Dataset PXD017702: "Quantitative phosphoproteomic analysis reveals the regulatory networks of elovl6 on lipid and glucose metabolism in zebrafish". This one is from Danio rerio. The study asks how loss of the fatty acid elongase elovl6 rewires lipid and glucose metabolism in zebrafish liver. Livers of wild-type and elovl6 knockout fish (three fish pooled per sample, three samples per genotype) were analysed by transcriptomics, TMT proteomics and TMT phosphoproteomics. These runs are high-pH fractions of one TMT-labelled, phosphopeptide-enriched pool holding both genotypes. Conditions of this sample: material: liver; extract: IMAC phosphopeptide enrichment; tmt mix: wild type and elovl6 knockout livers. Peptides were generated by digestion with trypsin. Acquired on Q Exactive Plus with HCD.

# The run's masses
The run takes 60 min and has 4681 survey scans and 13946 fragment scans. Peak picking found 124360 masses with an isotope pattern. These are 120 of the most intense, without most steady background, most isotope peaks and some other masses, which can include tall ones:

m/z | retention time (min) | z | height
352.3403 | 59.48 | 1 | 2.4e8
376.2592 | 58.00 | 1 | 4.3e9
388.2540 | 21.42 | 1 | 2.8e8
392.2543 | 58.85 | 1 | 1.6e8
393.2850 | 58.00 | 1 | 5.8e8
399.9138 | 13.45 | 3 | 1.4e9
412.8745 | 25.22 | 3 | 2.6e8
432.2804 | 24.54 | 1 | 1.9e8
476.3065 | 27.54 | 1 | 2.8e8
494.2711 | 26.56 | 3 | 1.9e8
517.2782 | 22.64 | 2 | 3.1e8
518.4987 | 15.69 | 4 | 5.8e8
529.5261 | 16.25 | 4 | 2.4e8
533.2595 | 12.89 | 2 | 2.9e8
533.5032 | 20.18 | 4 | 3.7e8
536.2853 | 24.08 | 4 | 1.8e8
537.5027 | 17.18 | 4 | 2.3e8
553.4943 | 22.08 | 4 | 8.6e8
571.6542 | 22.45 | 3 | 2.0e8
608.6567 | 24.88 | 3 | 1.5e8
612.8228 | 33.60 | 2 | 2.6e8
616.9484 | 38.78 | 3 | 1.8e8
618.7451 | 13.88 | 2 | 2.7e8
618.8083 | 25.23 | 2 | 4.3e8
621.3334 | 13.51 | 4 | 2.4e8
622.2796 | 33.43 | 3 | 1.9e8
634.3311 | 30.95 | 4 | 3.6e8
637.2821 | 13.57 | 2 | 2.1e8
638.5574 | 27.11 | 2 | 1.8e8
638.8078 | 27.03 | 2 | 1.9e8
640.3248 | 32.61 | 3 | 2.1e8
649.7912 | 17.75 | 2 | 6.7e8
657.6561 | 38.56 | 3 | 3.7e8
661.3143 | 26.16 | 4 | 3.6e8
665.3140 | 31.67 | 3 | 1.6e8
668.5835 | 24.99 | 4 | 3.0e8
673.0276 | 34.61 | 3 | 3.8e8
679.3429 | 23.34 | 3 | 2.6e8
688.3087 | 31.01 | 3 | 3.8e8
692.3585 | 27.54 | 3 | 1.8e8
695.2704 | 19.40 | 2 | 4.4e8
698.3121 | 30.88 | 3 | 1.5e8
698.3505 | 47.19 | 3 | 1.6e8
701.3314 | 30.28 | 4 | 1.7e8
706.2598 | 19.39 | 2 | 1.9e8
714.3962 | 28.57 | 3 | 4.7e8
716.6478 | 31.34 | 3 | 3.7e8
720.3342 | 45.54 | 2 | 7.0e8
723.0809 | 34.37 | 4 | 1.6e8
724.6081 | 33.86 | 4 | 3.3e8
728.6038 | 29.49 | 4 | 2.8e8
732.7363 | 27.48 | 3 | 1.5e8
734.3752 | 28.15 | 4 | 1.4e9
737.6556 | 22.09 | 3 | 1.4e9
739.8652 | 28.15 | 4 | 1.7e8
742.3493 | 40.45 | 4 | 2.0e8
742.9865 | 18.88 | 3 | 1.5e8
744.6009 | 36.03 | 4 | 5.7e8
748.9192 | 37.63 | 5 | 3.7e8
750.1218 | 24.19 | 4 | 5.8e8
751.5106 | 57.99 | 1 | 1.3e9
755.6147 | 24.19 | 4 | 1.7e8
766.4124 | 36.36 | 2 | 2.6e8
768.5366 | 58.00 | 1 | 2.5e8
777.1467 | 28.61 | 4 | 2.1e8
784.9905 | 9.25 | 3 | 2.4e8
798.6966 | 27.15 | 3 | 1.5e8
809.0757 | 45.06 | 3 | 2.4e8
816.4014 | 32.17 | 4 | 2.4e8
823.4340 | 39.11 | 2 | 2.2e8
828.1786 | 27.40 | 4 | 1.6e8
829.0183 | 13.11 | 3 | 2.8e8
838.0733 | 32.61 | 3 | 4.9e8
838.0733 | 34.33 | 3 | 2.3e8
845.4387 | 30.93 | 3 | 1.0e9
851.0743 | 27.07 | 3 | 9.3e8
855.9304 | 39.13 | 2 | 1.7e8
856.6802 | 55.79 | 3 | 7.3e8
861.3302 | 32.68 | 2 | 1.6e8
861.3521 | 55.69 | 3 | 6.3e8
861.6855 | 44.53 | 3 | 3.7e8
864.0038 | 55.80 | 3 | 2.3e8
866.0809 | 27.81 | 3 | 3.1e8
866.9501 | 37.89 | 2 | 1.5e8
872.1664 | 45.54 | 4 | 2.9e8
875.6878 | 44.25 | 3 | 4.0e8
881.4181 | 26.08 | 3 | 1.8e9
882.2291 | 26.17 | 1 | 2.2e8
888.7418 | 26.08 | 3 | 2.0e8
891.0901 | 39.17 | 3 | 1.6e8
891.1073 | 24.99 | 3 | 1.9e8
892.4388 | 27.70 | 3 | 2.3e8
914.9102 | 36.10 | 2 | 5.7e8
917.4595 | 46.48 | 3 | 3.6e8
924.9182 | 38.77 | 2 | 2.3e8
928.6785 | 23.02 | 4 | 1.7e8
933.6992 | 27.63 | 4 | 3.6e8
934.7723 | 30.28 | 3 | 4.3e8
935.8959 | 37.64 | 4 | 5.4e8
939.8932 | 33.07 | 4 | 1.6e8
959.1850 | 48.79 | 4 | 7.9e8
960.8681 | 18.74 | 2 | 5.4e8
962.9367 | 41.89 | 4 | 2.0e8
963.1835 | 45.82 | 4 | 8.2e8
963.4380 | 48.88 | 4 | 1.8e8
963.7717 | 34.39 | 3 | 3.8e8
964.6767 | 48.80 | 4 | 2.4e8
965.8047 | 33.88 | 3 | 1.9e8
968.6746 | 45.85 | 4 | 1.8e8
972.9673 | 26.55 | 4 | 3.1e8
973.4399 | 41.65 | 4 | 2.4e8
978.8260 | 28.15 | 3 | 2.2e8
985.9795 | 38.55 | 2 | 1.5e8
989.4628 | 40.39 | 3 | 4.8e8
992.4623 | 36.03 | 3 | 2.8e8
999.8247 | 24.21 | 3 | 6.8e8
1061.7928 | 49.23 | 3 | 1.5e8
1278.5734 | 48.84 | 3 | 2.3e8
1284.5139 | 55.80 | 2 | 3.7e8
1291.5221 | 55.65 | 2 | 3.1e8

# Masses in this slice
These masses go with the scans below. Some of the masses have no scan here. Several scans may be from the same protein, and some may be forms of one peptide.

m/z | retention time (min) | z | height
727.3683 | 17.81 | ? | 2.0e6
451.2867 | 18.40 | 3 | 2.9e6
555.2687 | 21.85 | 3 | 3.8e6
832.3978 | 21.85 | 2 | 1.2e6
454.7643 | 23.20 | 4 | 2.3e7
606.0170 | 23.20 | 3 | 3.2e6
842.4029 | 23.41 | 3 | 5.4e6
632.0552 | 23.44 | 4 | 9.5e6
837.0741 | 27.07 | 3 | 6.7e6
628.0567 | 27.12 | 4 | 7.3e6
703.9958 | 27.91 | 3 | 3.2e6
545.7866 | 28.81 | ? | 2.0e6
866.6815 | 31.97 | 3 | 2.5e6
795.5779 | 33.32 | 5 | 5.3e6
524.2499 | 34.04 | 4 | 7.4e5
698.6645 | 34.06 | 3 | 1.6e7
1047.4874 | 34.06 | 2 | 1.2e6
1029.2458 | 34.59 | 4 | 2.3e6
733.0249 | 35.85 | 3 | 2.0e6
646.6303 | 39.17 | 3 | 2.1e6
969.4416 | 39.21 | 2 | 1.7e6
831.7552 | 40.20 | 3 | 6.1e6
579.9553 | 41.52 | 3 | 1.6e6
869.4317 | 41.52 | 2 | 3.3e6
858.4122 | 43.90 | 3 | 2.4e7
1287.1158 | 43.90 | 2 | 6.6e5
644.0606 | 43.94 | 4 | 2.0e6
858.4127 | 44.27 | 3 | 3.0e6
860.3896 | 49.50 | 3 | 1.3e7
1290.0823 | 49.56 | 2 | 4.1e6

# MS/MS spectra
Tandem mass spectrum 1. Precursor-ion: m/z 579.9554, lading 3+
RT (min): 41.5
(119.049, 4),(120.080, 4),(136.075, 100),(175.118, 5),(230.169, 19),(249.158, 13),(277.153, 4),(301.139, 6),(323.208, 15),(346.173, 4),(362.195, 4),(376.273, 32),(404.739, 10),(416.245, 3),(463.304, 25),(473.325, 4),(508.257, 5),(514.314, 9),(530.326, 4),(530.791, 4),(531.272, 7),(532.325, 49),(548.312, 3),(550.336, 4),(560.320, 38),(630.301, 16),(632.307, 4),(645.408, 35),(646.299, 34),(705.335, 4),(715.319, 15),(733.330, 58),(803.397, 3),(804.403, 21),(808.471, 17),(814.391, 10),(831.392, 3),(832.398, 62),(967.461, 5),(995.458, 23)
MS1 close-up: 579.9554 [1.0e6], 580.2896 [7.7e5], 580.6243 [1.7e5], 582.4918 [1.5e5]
Identified fragments:
376.273	y1 +K(tmt)
463.304	y2 +S
630.301	y3 +S(ph)
416.245	b1 +(tmt)-W
531.272	b2 +D
646.299	b3 +D
733.330	b4 +S
832.398	b5 +V
995.458	b6 +Y
532.325	y3-H3PO4
645.408	y4-H3PO4
323.208	y4-H3PO4^2
808.471	y5-H3PO4
404.739	y5-H3PO4^2
715.319	b4-H2O
814.391	b5-H2O
705.335	a4
804.403	a5
967.461	a6
249.158	int YL-CO
277.153	int YL
136.075	immonium Y
230.169	cleaved tag
Match: (tmt)-WDDSVYLS(ph)SK(tmt), very strong
From: Thyroid hormone receptor-associated protein 3b isoform X1 (thrap3b, A0AB32TCL0)

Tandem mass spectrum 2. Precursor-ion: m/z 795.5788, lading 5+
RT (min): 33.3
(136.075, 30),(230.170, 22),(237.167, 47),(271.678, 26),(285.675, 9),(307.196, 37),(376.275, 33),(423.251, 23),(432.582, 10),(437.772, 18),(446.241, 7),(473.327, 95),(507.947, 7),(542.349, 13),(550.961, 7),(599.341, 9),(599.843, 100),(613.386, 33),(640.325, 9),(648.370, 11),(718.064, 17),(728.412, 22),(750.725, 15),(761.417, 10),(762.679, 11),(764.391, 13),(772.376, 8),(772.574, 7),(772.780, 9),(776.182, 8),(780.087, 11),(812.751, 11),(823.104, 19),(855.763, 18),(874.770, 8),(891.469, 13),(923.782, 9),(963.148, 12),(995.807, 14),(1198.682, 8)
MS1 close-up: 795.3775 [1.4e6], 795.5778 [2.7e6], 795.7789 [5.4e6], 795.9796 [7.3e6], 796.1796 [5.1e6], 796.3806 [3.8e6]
Identified fragments:
376.275	y1 +K(tmt)
473.327	y2 +P
237.167	y2^2
640.325	y3 +S(ph)
437.772	b4^2
750.725	b15^3
812.751	b16^3 +W
855.763	b17^3 +E
874.770	b18^3 +G
923.782	b19^3 +M(ox)
995.807	b21^3 +TD
542.349	y3-H3PO4
271.678	y3-H3PO4^2
613.386	y4-H3PO4
307.196	y4-H3PO4^2
728.412	y5-H3PO4
891.469	y6-H3PO4
446.241	y6-H3PO4^2
1198.682	b8-H3PO4
599.843	b8-H3PO4^2
648.370	b9-H3PO4^2
761.417	b11-H3PO4^2
136.075	immonium Y
230.170	cleaved tag
Match: (tmt)-EASK(tmt)PTGS(ph)PPEESGK(tmt)WEGM(ox)TDYDAS(ph)PK(tmt), strong; or (tmt)-EASK(tmt)PT(ph)GSPPEESGK(tmt)WEGM(ox)TDYDAS(ph)PK(tmt), very weak
Localization is not certain.
From: Thyroid hormone receptor-associated protein 3b isoform X1 (thrap3b, A0AB32TCL0)

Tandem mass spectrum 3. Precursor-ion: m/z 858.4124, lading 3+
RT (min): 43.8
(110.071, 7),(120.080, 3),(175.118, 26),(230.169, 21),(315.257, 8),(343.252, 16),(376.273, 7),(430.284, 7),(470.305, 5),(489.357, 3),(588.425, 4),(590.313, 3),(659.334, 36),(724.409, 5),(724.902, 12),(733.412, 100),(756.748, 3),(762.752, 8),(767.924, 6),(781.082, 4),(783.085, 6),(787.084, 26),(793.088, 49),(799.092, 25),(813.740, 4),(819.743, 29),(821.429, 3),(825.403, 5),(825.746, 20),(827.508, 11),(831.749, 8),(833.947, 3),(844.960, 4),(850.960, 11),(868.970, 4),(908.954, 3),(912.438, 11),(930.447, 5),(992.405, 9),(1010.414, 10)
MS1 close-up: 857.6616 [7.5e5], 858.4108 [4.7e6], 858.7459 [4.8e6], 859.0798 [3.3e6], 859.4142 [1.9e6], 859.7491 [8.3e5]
Identified fragments:
175.118	y1 +R
470.305	y4 +PVV
827.508	y7 +PLF
733.412	y14^2
908.954	y17^2 +PSS(ph)
343.252	b1 +(tmt)-I
430.284	b2 +S
590.313	b3 +C(cam)
724.409	y14-H2O^2
724.902	y14-NH3^2
767.924	y15-H3PO4^2
659.334	b4-H3PO4
1010.414	b7-H3PO4
315.257	a1
825.746	precursor-H3PO4^3
120.080	immonium F
230.169	cleaved tag
Match: (tmt)-ISC(cam)S(ph)PSS(ph)PPSSGGRPLFPVVR, weak; or (tmt)-ISC(cam)S(ph)PSSPPS(ph)SGGRPLFPVVR, very weak; or (tmt)-ISC(cam)S(ph)PSSPPSS(ph)GGRPLFPVVR, very weak
Localization is not certain.
From: Thyroid hormone receptor-associated protein 3b isoform X1 (thrap3b, A0AB32TCL0)

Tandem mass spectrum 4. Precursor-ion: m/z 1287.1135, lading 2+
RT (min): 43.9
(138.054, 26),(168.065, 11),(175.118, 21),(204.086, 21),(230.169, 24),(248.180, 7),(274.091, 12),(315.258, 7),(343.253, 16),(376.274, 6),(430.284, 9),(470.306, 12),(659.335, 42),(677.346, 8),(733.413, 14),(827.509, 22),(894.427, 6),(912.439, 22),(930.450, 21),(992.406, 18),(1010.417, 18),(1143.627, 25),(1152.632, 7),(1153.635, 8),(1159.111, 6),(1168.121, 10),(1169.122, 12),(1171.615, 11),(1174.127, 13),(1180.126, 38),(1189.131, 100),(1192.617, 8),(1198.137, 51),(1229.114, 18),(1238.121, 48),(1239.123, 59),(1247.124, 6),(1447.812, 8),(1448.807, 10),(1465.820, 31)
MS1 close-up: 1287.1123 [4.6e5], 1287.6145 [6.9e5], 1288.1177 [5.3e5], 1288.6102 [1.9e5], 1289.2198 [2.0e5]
Identified fragments:
175.118	y1 +R
470.306	y4 +PVV
827.509	y7 +PLF
1465.820	y14
733.413	y14^2
343.253	b1 +(tmt)-I
430.284	b2 +S
677.346	b4 +C(cam)S
1447.812	y14-H2O
659.335	b4-H2O
1010.417	b7-H3PO4
315.258	a1
1238.121	precursor-H3PO4^2
230.169	cleaved tag
1448.807	y14-H2O isotope
Match: (tmt)-ISC(cam)SPS(ph)S(ph)PPSSGGRPLFPVVR, weak; or (tmt)-ISC(cam)S(ph)PSS(ph)PPSSGGRPLFPVVR, very weak
Localization is not certain.
From: Thyroid hormone receptor-associated protein 3b isoform X1 (thrap3b, A0AB32TCL0)

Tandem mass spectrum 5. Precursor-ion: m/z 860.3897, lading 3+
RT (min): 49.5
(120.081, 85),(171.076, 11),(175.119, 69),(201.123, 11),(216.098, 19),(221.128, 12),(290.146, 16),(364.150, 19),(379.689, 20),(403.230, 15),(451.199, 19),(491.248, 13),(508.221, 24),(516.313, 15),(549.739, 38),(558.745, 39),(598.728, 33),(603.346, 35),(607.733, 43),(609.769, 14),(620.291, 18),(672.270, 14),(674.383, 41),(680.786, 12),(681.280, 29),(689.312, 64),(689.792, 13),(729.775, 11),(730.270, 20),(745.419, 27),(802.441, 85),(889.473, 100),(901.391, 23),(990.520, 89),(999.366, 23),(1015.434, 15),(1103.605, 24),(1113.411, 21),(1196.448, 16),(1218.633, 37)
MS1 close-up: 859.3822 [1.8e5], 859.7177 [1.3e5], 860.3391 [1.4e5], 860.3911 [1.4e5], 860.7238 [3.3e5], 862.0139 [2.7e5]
Identified fragments:
175.119	y1 +R
290.146	y2 +D
403.230	y3 +L
516.313	y4 +L
603.346	y5 +S
674.383	y6 +A
745.419	y7 +A
802.441	y8 +G
889.473	y9 +S
990.520	y10 +T
1103.605	y11 +L
1218.633	y12 +D
491.248	b2 +(tmt)-TC(cam)
620.291	b3 +E
999.366	b6 +S(ph)PD
1113.411	b7 +N
689.312	b4-H3PO4
901.391	b6-H3PO4
1015.434	b7-H3PO4
1196.448	b8-H2O
201.123	int SL
216.098	int NT
364.150	int TFD
120.081	immonium F
Match: (tmt)-TC(cam)ES(ph)PDNTFDLTSGAASLLDR, very strong
From: Ubiquitin carboxyl-terminal hydrolase (usp10, A0A0R4IVE2)

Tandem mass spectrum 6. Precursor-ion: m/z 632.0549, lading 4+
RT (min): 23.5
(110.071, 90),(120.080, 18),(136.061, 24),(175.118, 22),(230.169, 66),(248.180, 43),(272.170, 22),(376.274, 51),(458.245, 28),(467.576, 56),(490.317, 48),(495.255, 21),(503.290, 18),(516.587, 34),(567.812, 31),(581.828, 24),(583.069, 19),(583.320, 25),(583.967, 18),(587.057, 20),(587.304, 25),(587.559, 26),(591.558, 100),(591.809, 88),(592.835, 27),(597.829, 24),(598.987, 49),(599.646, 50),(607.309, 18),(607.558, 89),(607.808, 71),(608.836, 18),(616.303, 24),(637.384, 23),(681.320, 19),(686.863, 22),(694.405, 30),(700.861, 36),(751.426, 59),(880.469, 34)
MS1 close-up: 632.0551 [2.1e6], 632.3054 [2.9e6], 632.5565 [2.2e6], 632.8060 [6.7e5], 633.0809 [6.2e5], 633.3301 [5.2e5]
Identified fragments:
376.274	y1 +K(tmt)
490.317	y2 +N
637.384	y3 +F
694.405	y4 +G
751.426	y5 +G
880.469	y6 +E
681.320	b7^2
503.290	b5-H3PO4^2
567.812	b6-H3PO4^2
700.861	b8-H3PO4^2
607.558	precursor-H3PO4^4
110.071	immonium H
120.080	immonium F
230.169	cleaved tag
607.808	precursor-H3PO4^4 isotope
Match: (tmt)-GK(tmt)EYS(ph)EEHM(ox)EGGFNK(tmt), very strong
From: Thyroid hormone receptor-associated protein 3b isoform X1 (thrap3b, A0AB32TCL0)

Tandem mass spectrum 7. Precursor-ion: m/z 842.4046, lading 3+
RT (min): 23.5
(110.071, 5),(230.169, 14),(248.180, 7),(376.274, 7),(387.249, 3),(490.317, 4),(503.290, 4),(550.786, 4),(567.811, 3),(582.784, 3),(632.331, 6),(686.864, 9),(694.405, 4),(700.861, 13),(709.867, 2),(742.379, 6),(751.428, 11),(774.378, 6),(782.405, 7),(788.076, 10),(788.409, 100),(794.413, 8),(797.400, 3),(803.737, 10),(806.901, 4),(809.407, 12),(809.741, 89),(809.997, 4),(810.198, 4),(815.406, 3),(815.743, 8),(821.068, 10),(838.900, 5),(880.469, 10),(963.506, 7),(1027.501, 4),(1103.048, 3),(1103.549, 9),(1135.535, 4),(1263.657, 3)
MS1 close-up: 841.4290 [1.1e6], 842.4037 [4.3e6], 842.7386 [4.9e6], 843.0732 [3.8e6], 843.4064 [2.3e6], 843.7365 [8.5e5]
Same neutral mass as scan 6, in a different charge state and at about the same time. Shared peaks include that scan's y1, y2, y4, y5 and y6.
Identified fragments:
376.274	y1 +K(tmt)
490.317	y2 +N
694.405	y4 +GF
751.428	y5 +G
880.469	y6 +E
1027.501	y7 +M(ox)
582.784	y8^2 +H
387.249	b3^2 +(tmt)-GK(tmt)E
1103.549	b5 +YS(ph)
963.506	y7-CH4SO
550.786	y8-CH4SO^2
503.290	b5-H3PO4^2
567.811	b6-H3PO4^2
1263.657	b7-H3PO4
632.331	b7-H3PO4^2
700.861	b8-H3PO4^2
774.378	b9-H3PO4^2
838.900	b10-H3PO4^2
809.741	precursor-H3PO4^3
821.068	precursor-CH4SO^3
110.071	immonium H
230.169	cleaved tag
Match: (tmt)-GK(tmt)EYS(ph)EEHM(ox)EGGFNK(tmt), very strong
From: Thyroid hormone receptor-associated protein 3b isoform X1 (thrap3b, A0AB32TCL0)

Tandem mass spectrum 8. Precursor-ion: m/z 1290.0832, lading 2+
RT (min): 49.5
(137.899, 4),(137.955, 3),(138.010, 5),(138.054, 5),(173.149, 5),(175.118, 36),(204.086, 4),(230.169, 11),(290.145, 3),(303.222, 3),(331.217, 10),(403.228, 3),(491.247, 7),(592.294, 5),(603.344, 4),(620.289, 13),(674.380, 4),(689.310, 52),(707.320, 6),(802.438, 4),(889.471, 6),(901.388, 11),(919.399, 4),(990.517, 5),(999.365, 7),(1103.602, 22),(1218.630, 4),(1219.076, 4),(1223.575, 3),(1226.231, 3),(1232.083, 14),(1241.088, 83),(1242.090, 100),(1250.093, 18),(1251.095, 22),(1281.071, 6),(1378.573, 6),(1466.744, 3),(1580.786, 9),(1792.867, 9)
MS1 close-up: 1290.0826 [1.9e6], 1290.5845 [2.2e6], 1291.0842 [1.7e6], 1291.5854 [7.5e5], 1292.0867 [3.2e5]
Same neutral mass as scan 5, in a different charge state and at about the same time. Recurring here: that scan's y3, y5, y6, y8, y9, y10, y11 and y12.
Identified fragments:
175.118	y1 +R
290.145	y2 +D
403.228	y3 +L
603.344	y5 +SL
674.380	y6 +A
802.438	y8 +GA
889.471	y9 +S
990.517	y10 +T
1103.602	y11 +L
1218.630	y12 +D
1466.744	y14 +TF
1580.786	y15 +N
1792.867	y17 +PD
331.217	b1 +(tmt)-T
491.247	b2 +C(cam)
620.289	b3 +E
999.365	b6 +S(ph)PD
689.310	b4-H3PO4
901.388	b6-H3PO4
1378.573	b10-H3PO4
303.222	a1
592.294	a3
1241.088	precursor-H3PO4^2
1281.071	precursor-H2O^2
230.169	cleaved tag
Match: (tmt)-TC(cam)ES(ph)PDNTFDLTSGAASLLDR, very strong
From: Ubiquitin carboxyl-terminal hydrolase (usp10, A0A0R4IVE2)

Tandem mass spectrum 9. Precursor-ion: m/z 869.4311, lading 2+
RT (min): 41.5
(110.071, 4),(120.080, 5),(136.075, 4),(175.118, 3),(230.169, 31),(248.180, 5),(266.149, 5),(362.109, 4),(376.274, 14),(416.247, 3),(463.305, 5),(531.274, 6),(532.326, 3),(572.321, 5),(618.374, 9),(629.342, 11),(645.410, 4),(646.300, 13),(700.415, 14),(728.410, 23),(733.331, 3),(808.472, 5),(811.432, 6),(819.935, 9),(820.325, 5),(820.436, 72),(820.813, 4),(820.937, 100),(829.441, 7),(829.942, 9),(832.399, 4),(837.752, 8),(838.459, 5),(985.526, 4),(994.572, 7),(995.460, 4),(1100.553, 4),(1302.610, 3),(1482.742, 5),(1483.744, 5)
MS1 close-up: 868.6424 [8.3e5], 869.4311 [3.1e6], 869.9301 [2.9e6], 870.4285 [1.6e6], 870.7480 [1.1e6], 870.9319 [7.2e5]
Same neutral mass as scan 1, at another charge and at about the same time. Shared peaks include scan 1's b1, b2, b3, b4, b5, b6, y1 and y2.
Identified fragments:
376.274	y1 +K(tmt)
463.305	y2 +S
416.247	b1 +(tmt)-W
531.274	b2 +D
646.300	b3 +D
733.331	b4 +S
832.399	b5 +V
995.460	b6 +Y
532.326	y3-H3PO4
645.410	y4-H3PO4
808.472	y5-H3PO4
994.572	y7-H3PO4
820.436	precursor-H3PO4^2
136.075	immonium Y
230.169	cleaved tag
820.937	precursor-H3PO4^2 isotope
Match: (tmt)-WDDSVYLS(ph)SK(tmt), very strong
From: Thyroid hormone receptor-associated protein 3b isoform X1 (thrap3b, A0AB32TCL0)

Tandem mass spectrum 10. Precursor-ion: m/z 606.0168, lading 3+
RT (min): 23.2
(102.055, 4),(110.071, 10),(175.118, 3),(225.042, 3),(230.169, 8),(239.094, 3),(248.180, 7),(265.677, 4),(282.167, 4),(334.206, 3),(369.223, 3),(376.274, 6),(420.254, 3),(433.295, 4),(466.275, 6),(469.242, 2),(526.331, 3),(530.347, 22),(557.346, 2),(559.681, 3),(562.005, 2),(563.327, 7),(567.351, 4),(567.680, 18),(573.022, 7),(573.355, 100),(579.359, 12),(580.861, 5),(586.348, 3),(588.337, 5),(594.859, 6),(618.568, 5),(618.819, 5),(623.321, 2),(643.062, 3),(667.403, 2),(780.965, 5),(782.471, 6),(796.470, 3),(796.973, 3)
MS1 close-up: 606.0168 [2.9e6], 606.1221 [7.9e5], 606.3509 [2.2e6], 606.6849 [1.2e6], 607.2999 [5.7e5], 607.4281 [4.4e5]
Identified fragments:
376.274	y1 +K(tmt)
433.295	y2 +G
530.347	y3 +P
265.677	y3^2
667.403	y4 +H
334.206	y4^2
469.242	b5^2
420.254	b5-H3PO4^2
526.331	b7-H3PO4^2
594.859	b8-H3PO4^2
573.355	precursor-H3PO4^3
110.071	immonium H
230.169	cleaved tag
Match: (tmt)-RLS(ph)RDLVHPGK(tmt), very strong
From: Thyroid hormone receptor-associated protein 3b isoform X1 (thrap3b, A0AB32TCL0)

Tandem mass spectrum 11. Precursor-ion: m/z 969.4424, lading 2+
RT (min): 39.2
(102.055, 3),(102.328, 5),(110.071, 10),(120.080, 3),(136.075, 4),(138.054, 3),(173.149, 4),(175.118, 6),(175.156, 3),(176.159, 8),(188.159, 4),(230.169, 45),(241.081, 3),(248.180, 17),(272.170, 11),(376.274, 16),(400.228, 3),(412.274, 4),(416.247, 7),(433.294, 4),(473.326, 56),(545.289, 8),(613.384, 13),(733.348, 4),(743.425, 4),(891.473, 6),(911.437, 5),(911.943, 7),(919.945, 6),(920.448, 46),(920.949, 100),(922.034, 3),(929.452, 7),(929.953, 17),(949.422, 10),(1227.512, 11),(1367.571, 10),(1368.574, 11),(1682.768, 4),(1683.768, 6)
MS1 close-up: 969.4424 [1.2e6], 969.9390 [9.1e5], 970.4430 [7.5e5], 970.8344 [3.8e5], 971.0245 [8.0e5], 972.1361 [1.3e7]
Identified fragments:
376.274	y1 +K(tmt)
473.326	y2 +P
416.247	b1 +(tmt)-W
545.289	b2 +E
733.348	b4 +GM
949.422	b6 +TD
1227.512	b8 +YD
613.384	y4-H3PO4
891.473	y6-H3PO4
1367.571	b10-H3PO4
920.448	precursor-H3PO4^2
102.055	immonium E
136.075	immonium Y
230.169	cleaved tag
920.949	precursor-H3PO4^2 isotope
1368.574	b10-H3PO4 isotope
Match: (tmt)-WEGMTDYDAS(ph)PK(tmt), very strong
From: Thyroid hormone receptor-associated protein 3b isoform X1 (thrap3b, A0AB32TCL0)

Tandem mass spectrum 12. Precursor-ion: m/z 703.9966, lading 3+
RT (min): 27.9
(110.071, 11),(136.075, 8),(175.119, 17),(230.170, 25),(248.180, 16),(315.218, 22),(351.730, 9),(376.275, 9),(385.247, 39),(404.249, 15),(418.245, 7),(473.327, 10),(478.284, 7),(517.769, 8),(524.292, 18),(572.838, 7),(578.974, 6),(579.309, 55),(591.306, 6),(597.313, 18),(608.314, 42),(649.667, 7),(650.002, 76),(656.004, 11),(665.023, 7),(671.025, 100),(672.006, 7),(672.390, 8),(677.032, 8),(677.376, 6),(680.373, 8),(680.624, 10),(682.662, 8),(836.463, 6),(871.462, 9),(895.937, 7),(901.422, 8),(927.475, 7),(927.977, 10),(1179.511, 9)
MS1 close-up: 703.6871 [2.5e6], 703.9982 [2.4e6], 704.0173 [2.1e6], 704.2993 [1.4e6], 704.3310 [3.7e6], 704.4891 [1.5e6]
Identified fragments:
175.119	y1 +R
315.218	y3^2 +PK(tmt)
385.247	y5-H3PO4^2
524.292	y7-H3PO4^2
901.422	b6-CH4SO
1179.511	b8-CH4SO
682.662	precursor-CH4SO^3
136.075	immonium Y
230.170	cleaved tag
Match: (tmt)-WEGM(ox)TDYDAS(ph)PK(tmt)R, strong
From: Thyroid hormone receptor-associated protein 3b isoform X1 (thrap3b, A0AB32TCL0)

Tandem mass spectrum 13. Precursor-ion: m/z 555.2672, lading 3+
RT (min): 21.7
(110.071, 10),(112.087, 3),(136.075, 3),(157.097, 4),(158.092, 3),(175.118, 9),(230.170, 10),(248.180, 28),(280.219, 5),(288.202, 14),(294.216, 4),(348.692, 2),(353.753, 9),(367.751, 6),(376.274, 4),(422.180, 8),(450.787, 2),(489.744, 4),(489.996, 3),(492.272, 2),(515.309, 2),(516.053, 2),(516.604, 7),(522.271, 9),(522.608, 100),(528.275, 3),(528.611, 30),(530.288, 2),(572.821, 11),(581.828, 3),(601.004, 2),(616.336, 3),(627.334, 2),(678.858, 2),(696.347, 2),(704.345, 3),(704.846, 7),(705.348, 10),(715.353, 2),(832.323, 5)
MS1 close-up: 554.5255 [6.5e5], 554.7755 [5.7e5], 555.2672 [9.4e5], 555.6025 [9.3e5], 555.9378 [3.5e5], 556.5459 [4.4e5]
Identified fragments:
175.118	y1 +R
422.180	y3 +SC(cam)
294.216	b1^2 +(tmt)-K(tmt)
367.751	b2^2 +F
158.092	y1-NH3
832.323	y7-H3PO4
450.787	b4-H3PO4^2
515.309	b5-H3PO4^2
572.821	b6-H3PO4^2
616.336	b7-H3PO4^2
696.347	b8-H3PO4^2
522.608	precursor-H3PO4^3
112.087	immonium R-NH3
230.170	cleaved tag
Match: (tmt)-K(tmt)FPS(ph)EDSC(cam)R, very strong
From: E3 ubiquitin-protein ligase RNF26 (rnf26, F1QZ63)

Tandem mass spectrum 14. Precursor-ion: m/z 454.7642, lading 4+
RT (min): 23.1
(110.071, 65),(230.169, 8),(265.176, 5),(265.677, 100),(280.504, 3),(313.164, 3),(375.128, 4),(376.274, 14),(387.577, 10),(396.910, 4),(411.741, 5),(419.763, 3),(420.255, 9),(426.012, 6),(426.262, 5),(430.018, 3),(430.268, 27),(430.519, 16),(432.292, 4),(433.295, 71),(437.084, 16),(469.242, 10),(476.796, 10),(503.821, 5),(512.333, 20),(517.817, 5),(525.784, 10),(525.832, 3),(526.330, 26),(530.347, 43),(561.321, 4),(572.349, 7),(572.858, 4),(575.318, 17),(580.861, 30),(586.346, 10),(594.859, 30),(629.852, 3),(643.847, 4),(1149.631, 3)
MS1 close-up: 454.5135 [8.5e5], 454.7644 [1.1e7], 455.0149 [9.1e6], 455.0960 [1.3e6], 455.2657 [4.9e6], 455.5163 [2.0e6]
Same neutral mass as scan 10, at another charge and at about the same time. Shared peaks include scan 10's b5^2, y1, y2, y3 and y3^2.
Identified fragments:
376.274	y1 +K(tmt)
433.295	y2 +G
530.347	y3 +P
265.677	y3^2
469.242	b5^2
313.164	b5^3
525.784	b6^2 +L
1149.631	b7 +V
575.318	b7^2
643.847	b8^2 +H
420.255	b5-H3PO4^2
476.796	b6-H3PO4^2
526.330	b7-H3PO4^2
594.859	b8-H3PO4^2
430.268	precursor-H3PO4^4
110.071	immonium H
230.169	cleaved tag
430.519	precursor-H3PO4^4 isotope
Match: (tmt)-RLS(ph)RDLVHPGK(tmt), very strong
From: Thyroid hormone receptor-associated protein 3b isoform X1 (thrap3b, A0AB32TCL0)

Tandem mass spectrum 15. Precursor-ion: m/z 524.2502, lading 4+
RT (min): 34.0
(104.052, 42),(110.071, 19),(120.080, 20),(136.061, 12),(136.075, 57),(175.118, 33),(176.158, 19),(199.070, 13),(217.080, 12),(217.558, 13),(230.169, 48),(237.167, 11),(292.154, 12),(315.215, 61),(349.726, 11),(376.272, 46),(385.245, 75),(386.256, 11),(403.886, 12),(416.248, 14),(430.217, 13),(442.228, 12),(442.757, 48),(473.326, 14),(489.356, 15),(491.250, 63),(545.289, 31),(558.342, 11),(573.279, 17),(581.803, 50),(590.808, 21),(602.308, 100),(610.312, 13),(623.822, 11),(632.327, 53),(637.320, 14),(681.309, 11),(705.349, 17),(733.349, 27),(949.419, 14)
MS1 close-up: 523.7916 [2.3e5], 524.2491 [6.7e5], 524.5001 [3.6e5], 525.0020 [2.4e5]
Relative to scan 11, the neutral mass is about 156.10 Da heavier. The peaks in common include scan 11's b1, b2, b4 and b6.
Identified fragments:
175.118	y1 +R
315.215	y3^2 +PK(tmt)
573.279	y7^2
681.309	y9^2 +TD
416.248	b1 +(tmt)-W
545.289	b2 +E
602.308	b3 +G
733.349	b4 +M
949.419	b6 +TD
349.726	y4-H3PO4^2
385.245	y5-H3PO4^2
442.757	y6-H3PO4^2
581.803	y8-H3PO4^2
632.327	y9-H3PO4^2
705.349	a4
199.070	int TD-H2O
217.080	int TD
104.052	immonium M
136.075	immonium Y
230.169	cleaved tag
Match: (tmt)-WEGMTDYDAS(ph)PK(tmt)R, very strong
From: Thyroid hormone receptor-associated protein 3b isoform X1 (thrap3b, A0AB32TCL0)

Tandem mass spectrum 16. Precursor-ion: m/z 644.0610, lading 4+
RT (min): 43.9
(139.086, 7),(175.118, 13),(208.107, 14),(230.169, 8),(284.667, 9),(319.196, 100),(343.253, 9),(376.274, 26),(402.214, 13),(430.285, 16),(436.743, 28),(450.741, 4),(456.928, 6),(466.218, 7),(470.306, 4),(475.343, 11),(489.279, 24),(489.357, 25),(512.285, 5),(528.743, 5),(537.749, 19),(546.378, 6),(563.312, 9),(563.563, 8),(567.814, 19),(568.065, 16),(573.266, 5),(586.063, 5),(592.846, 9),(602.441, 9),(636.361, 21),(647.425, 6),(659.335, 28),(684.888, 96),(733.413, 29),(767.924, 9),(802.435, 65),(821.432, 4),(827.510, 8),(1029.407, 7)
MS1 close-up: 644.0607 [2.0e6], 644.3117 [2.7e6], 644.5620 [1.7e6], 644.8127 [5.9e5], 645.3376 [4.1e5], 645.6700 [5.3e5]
Identified fragments:
175.118	y1 +R
470.306	y4 +PVV
827.510	y7 +PLF
592.846	y11^2
636.361	y12^2 +S
684.888	y13^2 +P
456.928	y13^3
733.413	y14^2 +P
489.279	y14^3
343.253	b1 +(tmt)-I
430.285	b2 +S
767.924	y15-H3PO4^2
659.335	b4-H3PO4
230.169	cleaved tag
Match: (tmt)-ISC(cam)S(ph)PSS(ph)PPSSGGRPLFPVVR, strong; or (tmt)-ISC(cam)SPS(ph)S(ph)PPSSGGRPLFPVVR, very weak
Localization is not certain.
From: Thyroid hormone receptor-associated protein 3b isoform X1 (thrap3b, A0AB32TCL0)

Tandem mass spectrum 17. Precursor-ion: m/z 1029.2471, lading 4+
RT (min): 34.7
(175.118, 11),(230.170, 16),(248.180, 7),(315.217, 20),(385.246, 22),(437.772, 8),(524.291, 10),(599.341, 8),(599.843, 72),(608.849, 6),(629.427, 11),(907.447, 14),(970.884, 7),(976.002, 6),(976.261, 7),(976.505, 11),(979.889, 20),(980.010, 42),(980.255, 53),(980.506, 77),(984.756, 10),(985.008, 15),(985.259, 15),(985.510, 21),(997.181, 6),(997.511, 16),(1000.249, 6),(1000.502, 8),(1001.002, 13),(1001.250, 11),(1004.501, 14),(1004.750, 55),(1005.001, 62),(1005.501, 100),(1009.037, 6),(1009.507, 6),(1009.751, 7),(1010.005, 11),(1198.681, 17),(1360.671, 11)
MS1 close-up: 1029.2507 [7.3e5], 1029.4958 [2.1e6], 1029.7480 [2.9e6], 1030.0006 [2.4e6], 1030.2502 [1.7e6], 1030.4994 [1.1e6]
Identified fragments:
175.118	y1 +R
629.427	y3 +PK(tmt)
315.217	y3^2
437.772	b4^2
385.246	y5-H3PO4^2
524.291	y7-H3PO4^2
1360.671	y20-H3PO4^2
1198.681	b8-H3PO4
599.843	b8-H3PO4^2
1004.750	precursor-H3PO4^4
230.170	cleaved tag
1005.001	precursor-H3PO4^4 isotope
Match: (tmt)-EASK(tmt)PTGS(ph)PPEESGK(tmt)WEGMTDYDAS(ph)PK(tmt)R, weak
From: Thyroid hormone receptor-associated protein 3b isoform X1 (thrap3b, A0AB32TCL0), if the peptide is right

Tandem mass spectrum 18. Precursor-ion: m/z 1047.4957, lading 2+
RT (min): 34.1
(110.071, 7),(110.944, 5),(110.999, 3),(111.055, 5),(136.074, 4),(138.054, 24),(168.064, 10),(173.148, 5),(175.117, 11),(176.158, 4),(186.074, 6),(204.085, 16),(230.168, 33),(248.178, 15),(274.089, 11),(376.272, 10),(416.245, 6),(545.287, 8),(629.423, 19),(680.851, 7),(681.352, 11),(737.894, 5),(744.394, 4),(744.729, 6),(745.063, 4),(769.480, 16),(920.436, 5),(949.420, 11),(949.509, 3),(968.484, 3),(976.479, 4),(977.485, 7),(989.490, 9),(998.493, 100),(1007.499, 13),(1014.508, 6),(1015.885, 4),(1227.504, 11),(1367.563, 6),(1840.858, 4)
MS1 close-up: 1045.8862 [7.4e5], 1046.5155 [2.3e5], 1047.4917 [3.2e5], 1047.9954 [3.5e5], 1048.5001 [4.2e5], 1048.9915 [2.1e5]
The same neutral mass as scan 15, at another charge and at about the same time. Shared peaks include that scan's b1, b2, b6 and y1.
Identified fragments:
175.117	y1 +R
629.423	y3 +PK(tmt)
416.245	b1 +(tmt)-W
545.287	b2 +E
949.420	b6
1227.504	b8 +YD
769.480	y5-H3PO4
1367.563	b10-H3PO4
998.493	precursor-H3PO4^2
136.074	immonium Y
230.168	cleaved tag
Match: (tmt)-WEGMTDYDAS(ph)PK(tmt)R, very strong
From: Thyroid hormone receptor-associated protein 3b isoform X1 (thrap3b, A0AB32TCL0)

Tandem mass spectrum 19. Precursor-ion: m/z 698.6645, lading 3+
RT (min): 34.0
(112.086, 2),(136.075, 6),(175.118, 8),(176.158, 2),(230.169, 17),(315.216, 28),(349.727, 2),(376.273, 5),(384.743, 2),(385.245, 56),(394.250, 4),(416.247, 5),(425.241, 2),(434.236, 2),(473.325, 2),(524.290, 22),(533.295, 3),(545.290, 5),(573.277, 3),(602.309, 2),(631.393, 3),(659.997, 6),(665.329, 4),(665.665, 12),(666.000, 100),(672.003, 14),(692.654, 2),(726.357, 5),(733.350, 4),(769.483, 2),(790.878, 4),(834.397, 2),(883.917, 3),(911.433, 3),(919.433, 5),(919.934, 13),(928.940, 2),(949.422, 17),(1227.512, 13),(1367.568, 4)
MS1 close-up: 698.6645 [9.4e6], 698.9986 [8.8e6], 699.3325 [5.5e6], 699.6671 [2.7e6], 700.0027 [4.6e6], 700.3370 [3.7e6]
Same neutral mass as scan 15, in a different charge state and at about the same time. Shared peaks include that scan's b1, b2, b3, b4, b6, y1, y3^2 and y7^2.
Identified fragments:
175.118	y1 +R
315.216	y3^2 +PK(tmt)
434.236	y5^2 +AS(ph)
573.277	y7^2 +YD
416.247	b1 +(tmt)-W
545.290	b2 +E
602.309	b3 +G
733.350	b4 +M
834.397	b5 +T
949.422	b6 +D
1227.512	b8 +YD
349.727	y4-H3PO4^2
769.483	y5-H3PO4
385.245	y5-H3PO4^2
524.290	y7-H3PO4^2
726.357	y11-H3PO4^2
790.878	y12-H3PO4^2
1367.568	b10-H3PO4
666.000	precursor-H3PO4^3
692.654	precursor-H2O^3
112.086	immonium R-NH3
136.075	immonium Y
230.169	cleaved tag
Match: (tmt)-WEGMTDYDAS(ph)PK(tmt)R, very strong
From: Thyroid hormone receptor-associated protein 3b isoform X1 (thrap3b, A0AB32TCL0)

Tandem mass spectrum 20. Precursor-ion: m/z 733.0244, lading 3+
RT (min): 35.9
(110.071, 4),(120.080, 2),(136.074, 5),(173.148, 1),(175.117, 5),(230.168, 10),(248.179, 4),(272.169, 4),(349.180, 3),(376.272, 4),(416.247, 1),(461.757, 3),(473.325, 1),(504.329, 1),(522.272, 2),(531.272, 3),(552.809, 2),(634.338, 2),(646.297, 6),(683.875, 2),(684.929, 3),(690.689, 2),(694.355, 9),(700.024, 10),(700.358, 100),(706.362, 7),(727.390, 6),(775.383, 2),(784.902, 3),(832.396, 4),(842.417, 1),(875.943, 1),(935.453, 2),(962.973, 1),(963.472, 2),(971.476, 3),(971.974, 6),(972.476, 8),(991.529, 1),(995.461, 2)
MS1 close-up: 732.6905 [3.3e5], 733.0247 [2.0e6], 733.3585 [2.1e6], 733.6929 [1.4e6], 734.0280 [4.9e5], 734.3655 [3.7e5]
Compared with scan 9, this peptide measures about 459.20 Da heavier. The peaks in common include that scan's b1, b2, b3, b5 and b6.
Identified fragments:
175.117	y1 +R
349.180	y3 +SS
461.757	y6^2 +SK(tmt)E
416.247	b1 +(tmt)-W
531.272	b2 +D
646.297	b3 +D
832.396	b5 +SV
995.461	b6 +Y
991.529	y7-H3PO4
552.809	y8-H3PO4^2
634.338	y9-H3PO4^2
683.875	y10-H3PO4^2
727.390	y11-H3PO4^2
784.902	y12-H3PO4^2
842.417	y13-H3PO4^2
875.943	b11-H3PO4^2
962.973	b13-H3PO4^2
700.358	precursor-H3PO4^3
136.074	immonium Y
230.168	cleaved tag
963.472	b13-H3PO4^2 isotope
Match: (tmt)-WDDSVYLS(ph)SK(tmt)ESSR, strong; or (tmt)-WDDSVYLSS(ph)K(tmt)ESSR, very weak
Localization is not certain.
From: Thyroid hormone receptor-associated protein 3b isoform X1 (thrap3b, A0AB32TCL0)

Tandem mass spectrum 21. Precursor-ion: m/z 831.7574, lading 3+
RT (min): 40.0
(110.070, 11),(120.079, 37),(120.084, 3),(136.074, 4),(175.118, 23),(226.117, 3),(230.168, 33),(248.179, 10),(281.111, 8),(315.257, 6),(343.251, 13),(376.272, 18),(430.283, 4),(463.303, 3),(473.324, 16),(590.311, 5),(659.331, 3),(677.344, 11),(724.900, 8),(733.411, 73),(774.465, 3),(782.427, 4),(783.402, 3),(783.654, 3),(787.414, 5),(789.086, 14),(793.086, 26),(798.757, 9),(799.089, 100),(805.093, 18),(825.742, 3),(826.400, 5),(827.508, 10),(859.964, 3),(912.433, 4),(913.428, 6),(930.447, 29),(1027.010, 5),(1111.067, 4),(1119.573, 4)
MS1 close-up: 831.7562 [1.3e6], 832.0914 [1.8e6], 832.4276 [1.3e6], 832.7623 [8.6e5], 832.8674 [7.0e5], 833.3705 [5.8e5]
Compared with scan 16, the neutral mass is about 79.96 Da lighter. Shared peaks include scan 16's b1, b2, y1, y7 and y14^2.
Identified fragments:
175.118	y1 +R
827.508	y7
733.411	y14^2
343.251	b1 +(tmt)-I
430.283	b2 +S
590.311	b3 +C(cam)
677.344	b4 +S
724.900	y14-NH3^2
859.964	y17-H3PO4^2
1027.010	y20-H3PO4^2
659.331	b4-H2O
930.447	b7-H3PO4
1111.067	b20-H3PO4^2
315.257	a1
799.089	precursor-H3PO4^3
825.742	precursor-H2O^3
120.079	immonium F
230.168	cleaved tag
Match: (tmt)-ISC(cam)SPSS(ph)PPSSGGRPLFPVVR, moderate; or (tmt)-ISC(cam)SPS(ph)SPPSSGGRPLFPVVR, very weak
Localization is not certain.
From: Thyroid hormone receptor-associated protein 3b isoform X1 (thrap3b, A0AB32TCL0)

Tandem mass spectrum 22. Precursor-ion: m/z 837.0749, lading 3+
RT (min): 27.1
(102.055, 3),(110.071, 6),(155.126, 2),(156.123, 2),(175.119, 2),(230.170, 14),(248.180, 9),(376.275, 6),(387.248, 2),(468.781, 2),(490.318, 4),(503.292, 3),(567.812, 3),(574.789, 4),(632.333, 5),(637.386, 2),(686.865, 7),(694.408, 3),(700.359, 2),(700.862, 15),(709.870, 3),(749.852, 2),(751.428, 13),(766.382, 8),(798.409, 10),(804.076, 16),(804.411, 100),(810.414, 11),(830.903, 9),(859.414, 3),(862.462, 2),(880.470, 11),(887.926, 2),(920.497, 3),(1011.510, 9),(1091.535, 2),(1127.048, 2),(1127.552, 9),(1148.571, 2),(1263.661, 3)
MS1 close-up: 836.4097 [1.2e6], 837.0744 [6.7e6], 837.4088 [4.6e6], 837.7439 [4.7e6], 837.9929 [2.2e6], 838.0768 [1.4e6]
Relative to scan 6, this peptide measures about 15.99 Da lighter. Recurring here: scan 6's y1, y2, y3, y4, y5 and y6.
Identified fragments:
376.275	y1 +K(tmt)
490.318	y2 +N
637.386	y3 +F
694.408	y4 +G
751.428	y5 +G
880.470	y6 +E
1011.510	y7 +M
1148.571	y8 +H
574.789	y8^2
387.248	b3^2 +(tmt)-GK(tmt)E
468.781	b4^2 +Y
749.852	b8^2
862.462	y6-H2O
503.292	b5-H3PO4^2
567.812	b6-H3PO4^2
1263.661	b7-H3PO4
632.333	b7-H3PO4^2
700.862	b8-H3PO4^2
766.382	b9-H3PO4^2
830.903	b10-H3PO4^2
859.414	b11-H3PO4^2
887.926	b12-H3PO4^2
804.411	precursor-H3PO4^3
102.055	immonium E
110.071	immonium H
230.170	cleaved tag
Match: (tmt)-GK(tmt)EYS(ph)EEHMEGGFNK(tmt), very strong
From: Thyroid hormone receptor-associated protein 3b isoform X1 (thrap3b, A0AB32TCL0)

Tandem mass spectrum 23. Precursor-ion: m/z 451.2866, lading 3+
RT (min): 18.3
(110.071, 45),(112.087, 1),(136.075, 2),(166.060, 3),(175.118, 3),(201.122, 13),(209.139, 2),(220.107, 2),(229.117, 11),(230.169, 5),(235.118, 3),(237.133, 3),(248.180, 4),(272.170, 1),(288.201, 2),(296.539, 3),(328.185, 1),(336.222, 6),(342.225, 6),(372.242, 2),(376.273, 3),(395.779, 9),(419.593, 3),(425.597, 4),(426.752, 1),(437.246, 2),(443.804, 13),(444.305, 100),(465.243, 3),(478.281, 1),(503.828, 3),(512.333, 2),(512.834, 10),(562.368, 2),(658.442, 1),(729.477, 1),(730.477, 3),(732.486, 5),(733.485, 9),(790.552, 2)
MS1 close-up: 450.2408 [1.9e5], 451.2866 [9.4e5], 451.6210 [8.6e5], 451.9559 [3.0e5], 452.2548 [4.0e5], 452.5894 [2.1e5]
Identified fragments:
376.273	y1 +K(tmt)
790.552	y3 +GK(tmt)
395.779	y3^2
444.305	y4^2 +P
512.834	y5^2 +H
342.225	y5^3
562.368	y6^2 +V
229.117	b2 +DL
328.185	b3 +V
465.243	b4 +H
201.122	a2
437.246	a4
209.139	int VH-CO
235.118	int HP
237.133	int VH
512.333	int PGK(tmt)
110.071	immonium H
230.169	cleaved tag
Match: DLVHPGK(tmt)K(tmt), very strong
From: Thyroid hormone receptor-associated protein 3b isoform X1 (thrap3b, A0AB32TCL0)

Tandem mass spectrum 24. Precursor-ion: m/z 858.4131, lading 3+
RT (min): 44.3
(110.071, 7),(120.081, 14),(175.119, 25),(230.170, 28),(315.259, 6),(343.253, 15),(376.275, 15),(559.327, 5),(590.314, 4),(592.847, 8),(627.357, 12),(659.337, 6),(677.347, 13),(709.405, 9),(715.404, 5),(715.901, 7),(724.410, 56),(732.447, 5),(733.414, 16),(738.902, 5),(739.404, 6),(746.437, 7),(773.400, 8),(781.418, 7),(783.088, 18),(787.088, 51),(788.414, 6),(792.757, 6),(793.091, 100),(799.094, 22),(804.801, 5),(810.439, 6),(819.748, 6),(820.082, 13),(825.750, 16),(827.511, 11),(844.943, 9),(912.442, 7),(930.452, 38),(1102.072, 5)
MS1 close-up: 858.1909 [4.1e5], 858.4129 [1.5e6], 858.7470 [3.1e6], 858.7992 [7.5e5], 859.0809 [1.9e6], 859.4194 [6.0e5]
The same neutral mass as scan 16, at another charge and at about the same time. A modification may sit on another residue here, which would move the fragments between the two sites. The peaks in common include that scan's b1, y1, y7 and y11^2.
Identified fragments:
175.119	y1 +R
827.511	y7
592.847	y11^2
773.400	y14^2 +PPS(ph)
343.253	b1 +(tmt)-I
590.314	b3 +SC(cam)
677.347	b4 +S
627.357	y12-H3PO4^2
724.410	y14-H3PO4^2
659.337	b4-H2O
930.452	b7-H3PO4
315.259	a1
825.750	precursor-H3PO4^3
120.081	immonium F
230.170	cleaved tag
Match: (tmt)-ISC(cam)SPSS(ph)PPS(ph)SGGRPLFPVVR, moderate; or (tmt)-ISC(cam)SPSS(ph)PPSS(ph)GGRPLFPVVR, very weak
Localization is not certain.
From: Thyroid hormone receptor-associated protein 3b isoform X1 (thrap3b, A0AB32TCL0)

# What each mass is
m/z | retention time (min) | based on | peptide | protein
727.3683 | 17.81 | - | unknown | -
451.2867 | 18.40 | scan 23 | DLVHPGK(tmt)K(tmt) | thrap3b
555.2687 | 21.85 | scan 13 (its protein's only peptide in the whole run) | (tmt)-K(tmt)FPS(ph)EDSC(cam)R | rnf26 (rests on one peptide)
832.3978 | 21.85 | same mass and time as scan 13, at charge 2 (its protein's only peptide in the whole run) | (tmt)-K(tmt)FPS(ph)EDSC(cam)R | rnf26 (rests on one peptide)
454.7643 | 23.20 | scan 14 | (tmt)-RLS(ph)RDLVHPGK(tmt) | thrap3b
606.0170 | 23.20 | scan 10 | (tmt)-RLS(ph)RDLVHPGK(tmt) | thrap3b
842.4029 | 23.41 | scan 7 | (tmt)-GK(tmt)EYS(ph)EEHM(ox)EGGFNK(tmt) | thrap3b
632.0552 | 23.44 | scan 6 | (tmt)-GK(tmt)EYS(ph)EEHM(ox)EGGFNK(tmt) | thrap3b
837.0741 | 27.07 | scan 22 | (tmt)-GK(tmt)EYS(ph)EEHMEGGFNK(tmt) | thrap3b
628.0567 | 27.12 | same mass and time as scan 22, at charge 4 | (tmt)-GK(tmt)EYS(ph)EEHMEGGFNK(tmt) | thrap3b
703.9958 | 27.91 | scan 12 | (tmt)-WEGM(ox)TDYDAS(ph)PK(tmt)R | thrap3b
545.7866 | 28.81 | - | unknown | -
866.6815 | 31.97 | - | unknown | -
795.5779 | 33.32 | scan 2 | (tmt)-EASK(tmt)PTGS(ph)PPEESGK(tmt)WEGM(ox)TDYDAS(ph)PK(tmt) (site uncertain) | thrap3b
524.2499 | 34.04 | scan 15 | (tmt)-WEGMTDYDAS(ph)PK(tmt)R | thrap3b
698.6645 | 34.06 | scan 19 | (tmt)-WEGMTDYDAS(ph)PK(tmt)R | thrap3b
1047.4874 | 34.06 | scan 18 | (tmt)-WEGMTDYDAS(ph)PK(tmt)R | thrap3b
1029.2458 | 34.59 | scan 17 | (tmt)-EASK(tmt)PTGS(ph)PPEESGK(tmt)WEGMTDYDAS(ph)PK(tmt)R (uncertain) | thrap3b, if the peptide is right
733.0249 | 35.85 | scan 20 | (tmt)-WDDSVYLS(ph)SK(tmt)ESSR (site uncertain) | thrap3b
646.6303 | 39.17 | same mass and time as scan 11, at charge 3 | (tmt)-WEGMTDYDAS(ph)PK(tmt) | thrap3b
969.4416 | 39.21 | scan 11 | (tmt)-WEGMTDYDAS(ph)PK(tmt) | thrap3b
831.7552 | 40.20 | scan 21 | (tmt)-ISC(cam)SPSS(ph)PPSSGGRPLFPVVR (site uncertain) | thrap3b
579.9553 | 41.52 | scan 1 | (tmt)-WDDSVYLS(ph)SK(tmt) | thrap3b
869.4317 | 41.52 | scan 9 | (tmt)-WDDSVYLS(ph)SK(tmt) | thrap3b
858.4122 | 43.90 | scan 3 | (tmt)-ISC(cam)S(ph)PSS(ph)PPSSGGRPLFPVVR (site uncertain) | thrap3b
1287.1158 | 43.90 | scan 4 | (tmt)-ISC(cam)SPS(ph)S(ph)PPSSGGRPLFPVVR (site uncertain) | thrap3b
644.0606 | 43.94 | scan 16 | (tmt)-ISC(cam)S(ph)PSS(ph)PPSSGGRPLFPVVR (site uncertain) | thrap3b
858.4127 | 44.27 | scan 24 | (tmt)-ISC(cam)SPSS(ph)PPS(ph)SGGRPLFPVVR (site uncertain) | thrap3b
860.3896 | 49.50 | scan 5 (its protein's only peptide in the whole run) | (tmt)-TC(cam)ES(ph)PDNTFDLTSGAASLLDR | usp10 (rests on one peptide)
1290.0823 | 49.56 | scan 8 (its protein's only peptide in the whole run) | (tmt)-TC(cam)ES(ph)PDNTFDLTSGAASLLDR | usp10 (rests on one peptide)

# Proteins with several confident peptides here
- Scans 1, 2, 3, 4, 6, 7, 9, 10, 11, 12, 14, 15, 16, 18, 19, 20, 21, 22, 23 and 24: 9 peptides of Thyroid hormone receptor-associated protein 3b isoform X1 (thrap3b, A0AB32TCL0). These scans cover residues 216-243, 408-421, 459-479, 518-529 and 710-724 of its 898 residues. Scan 17 may belong here too.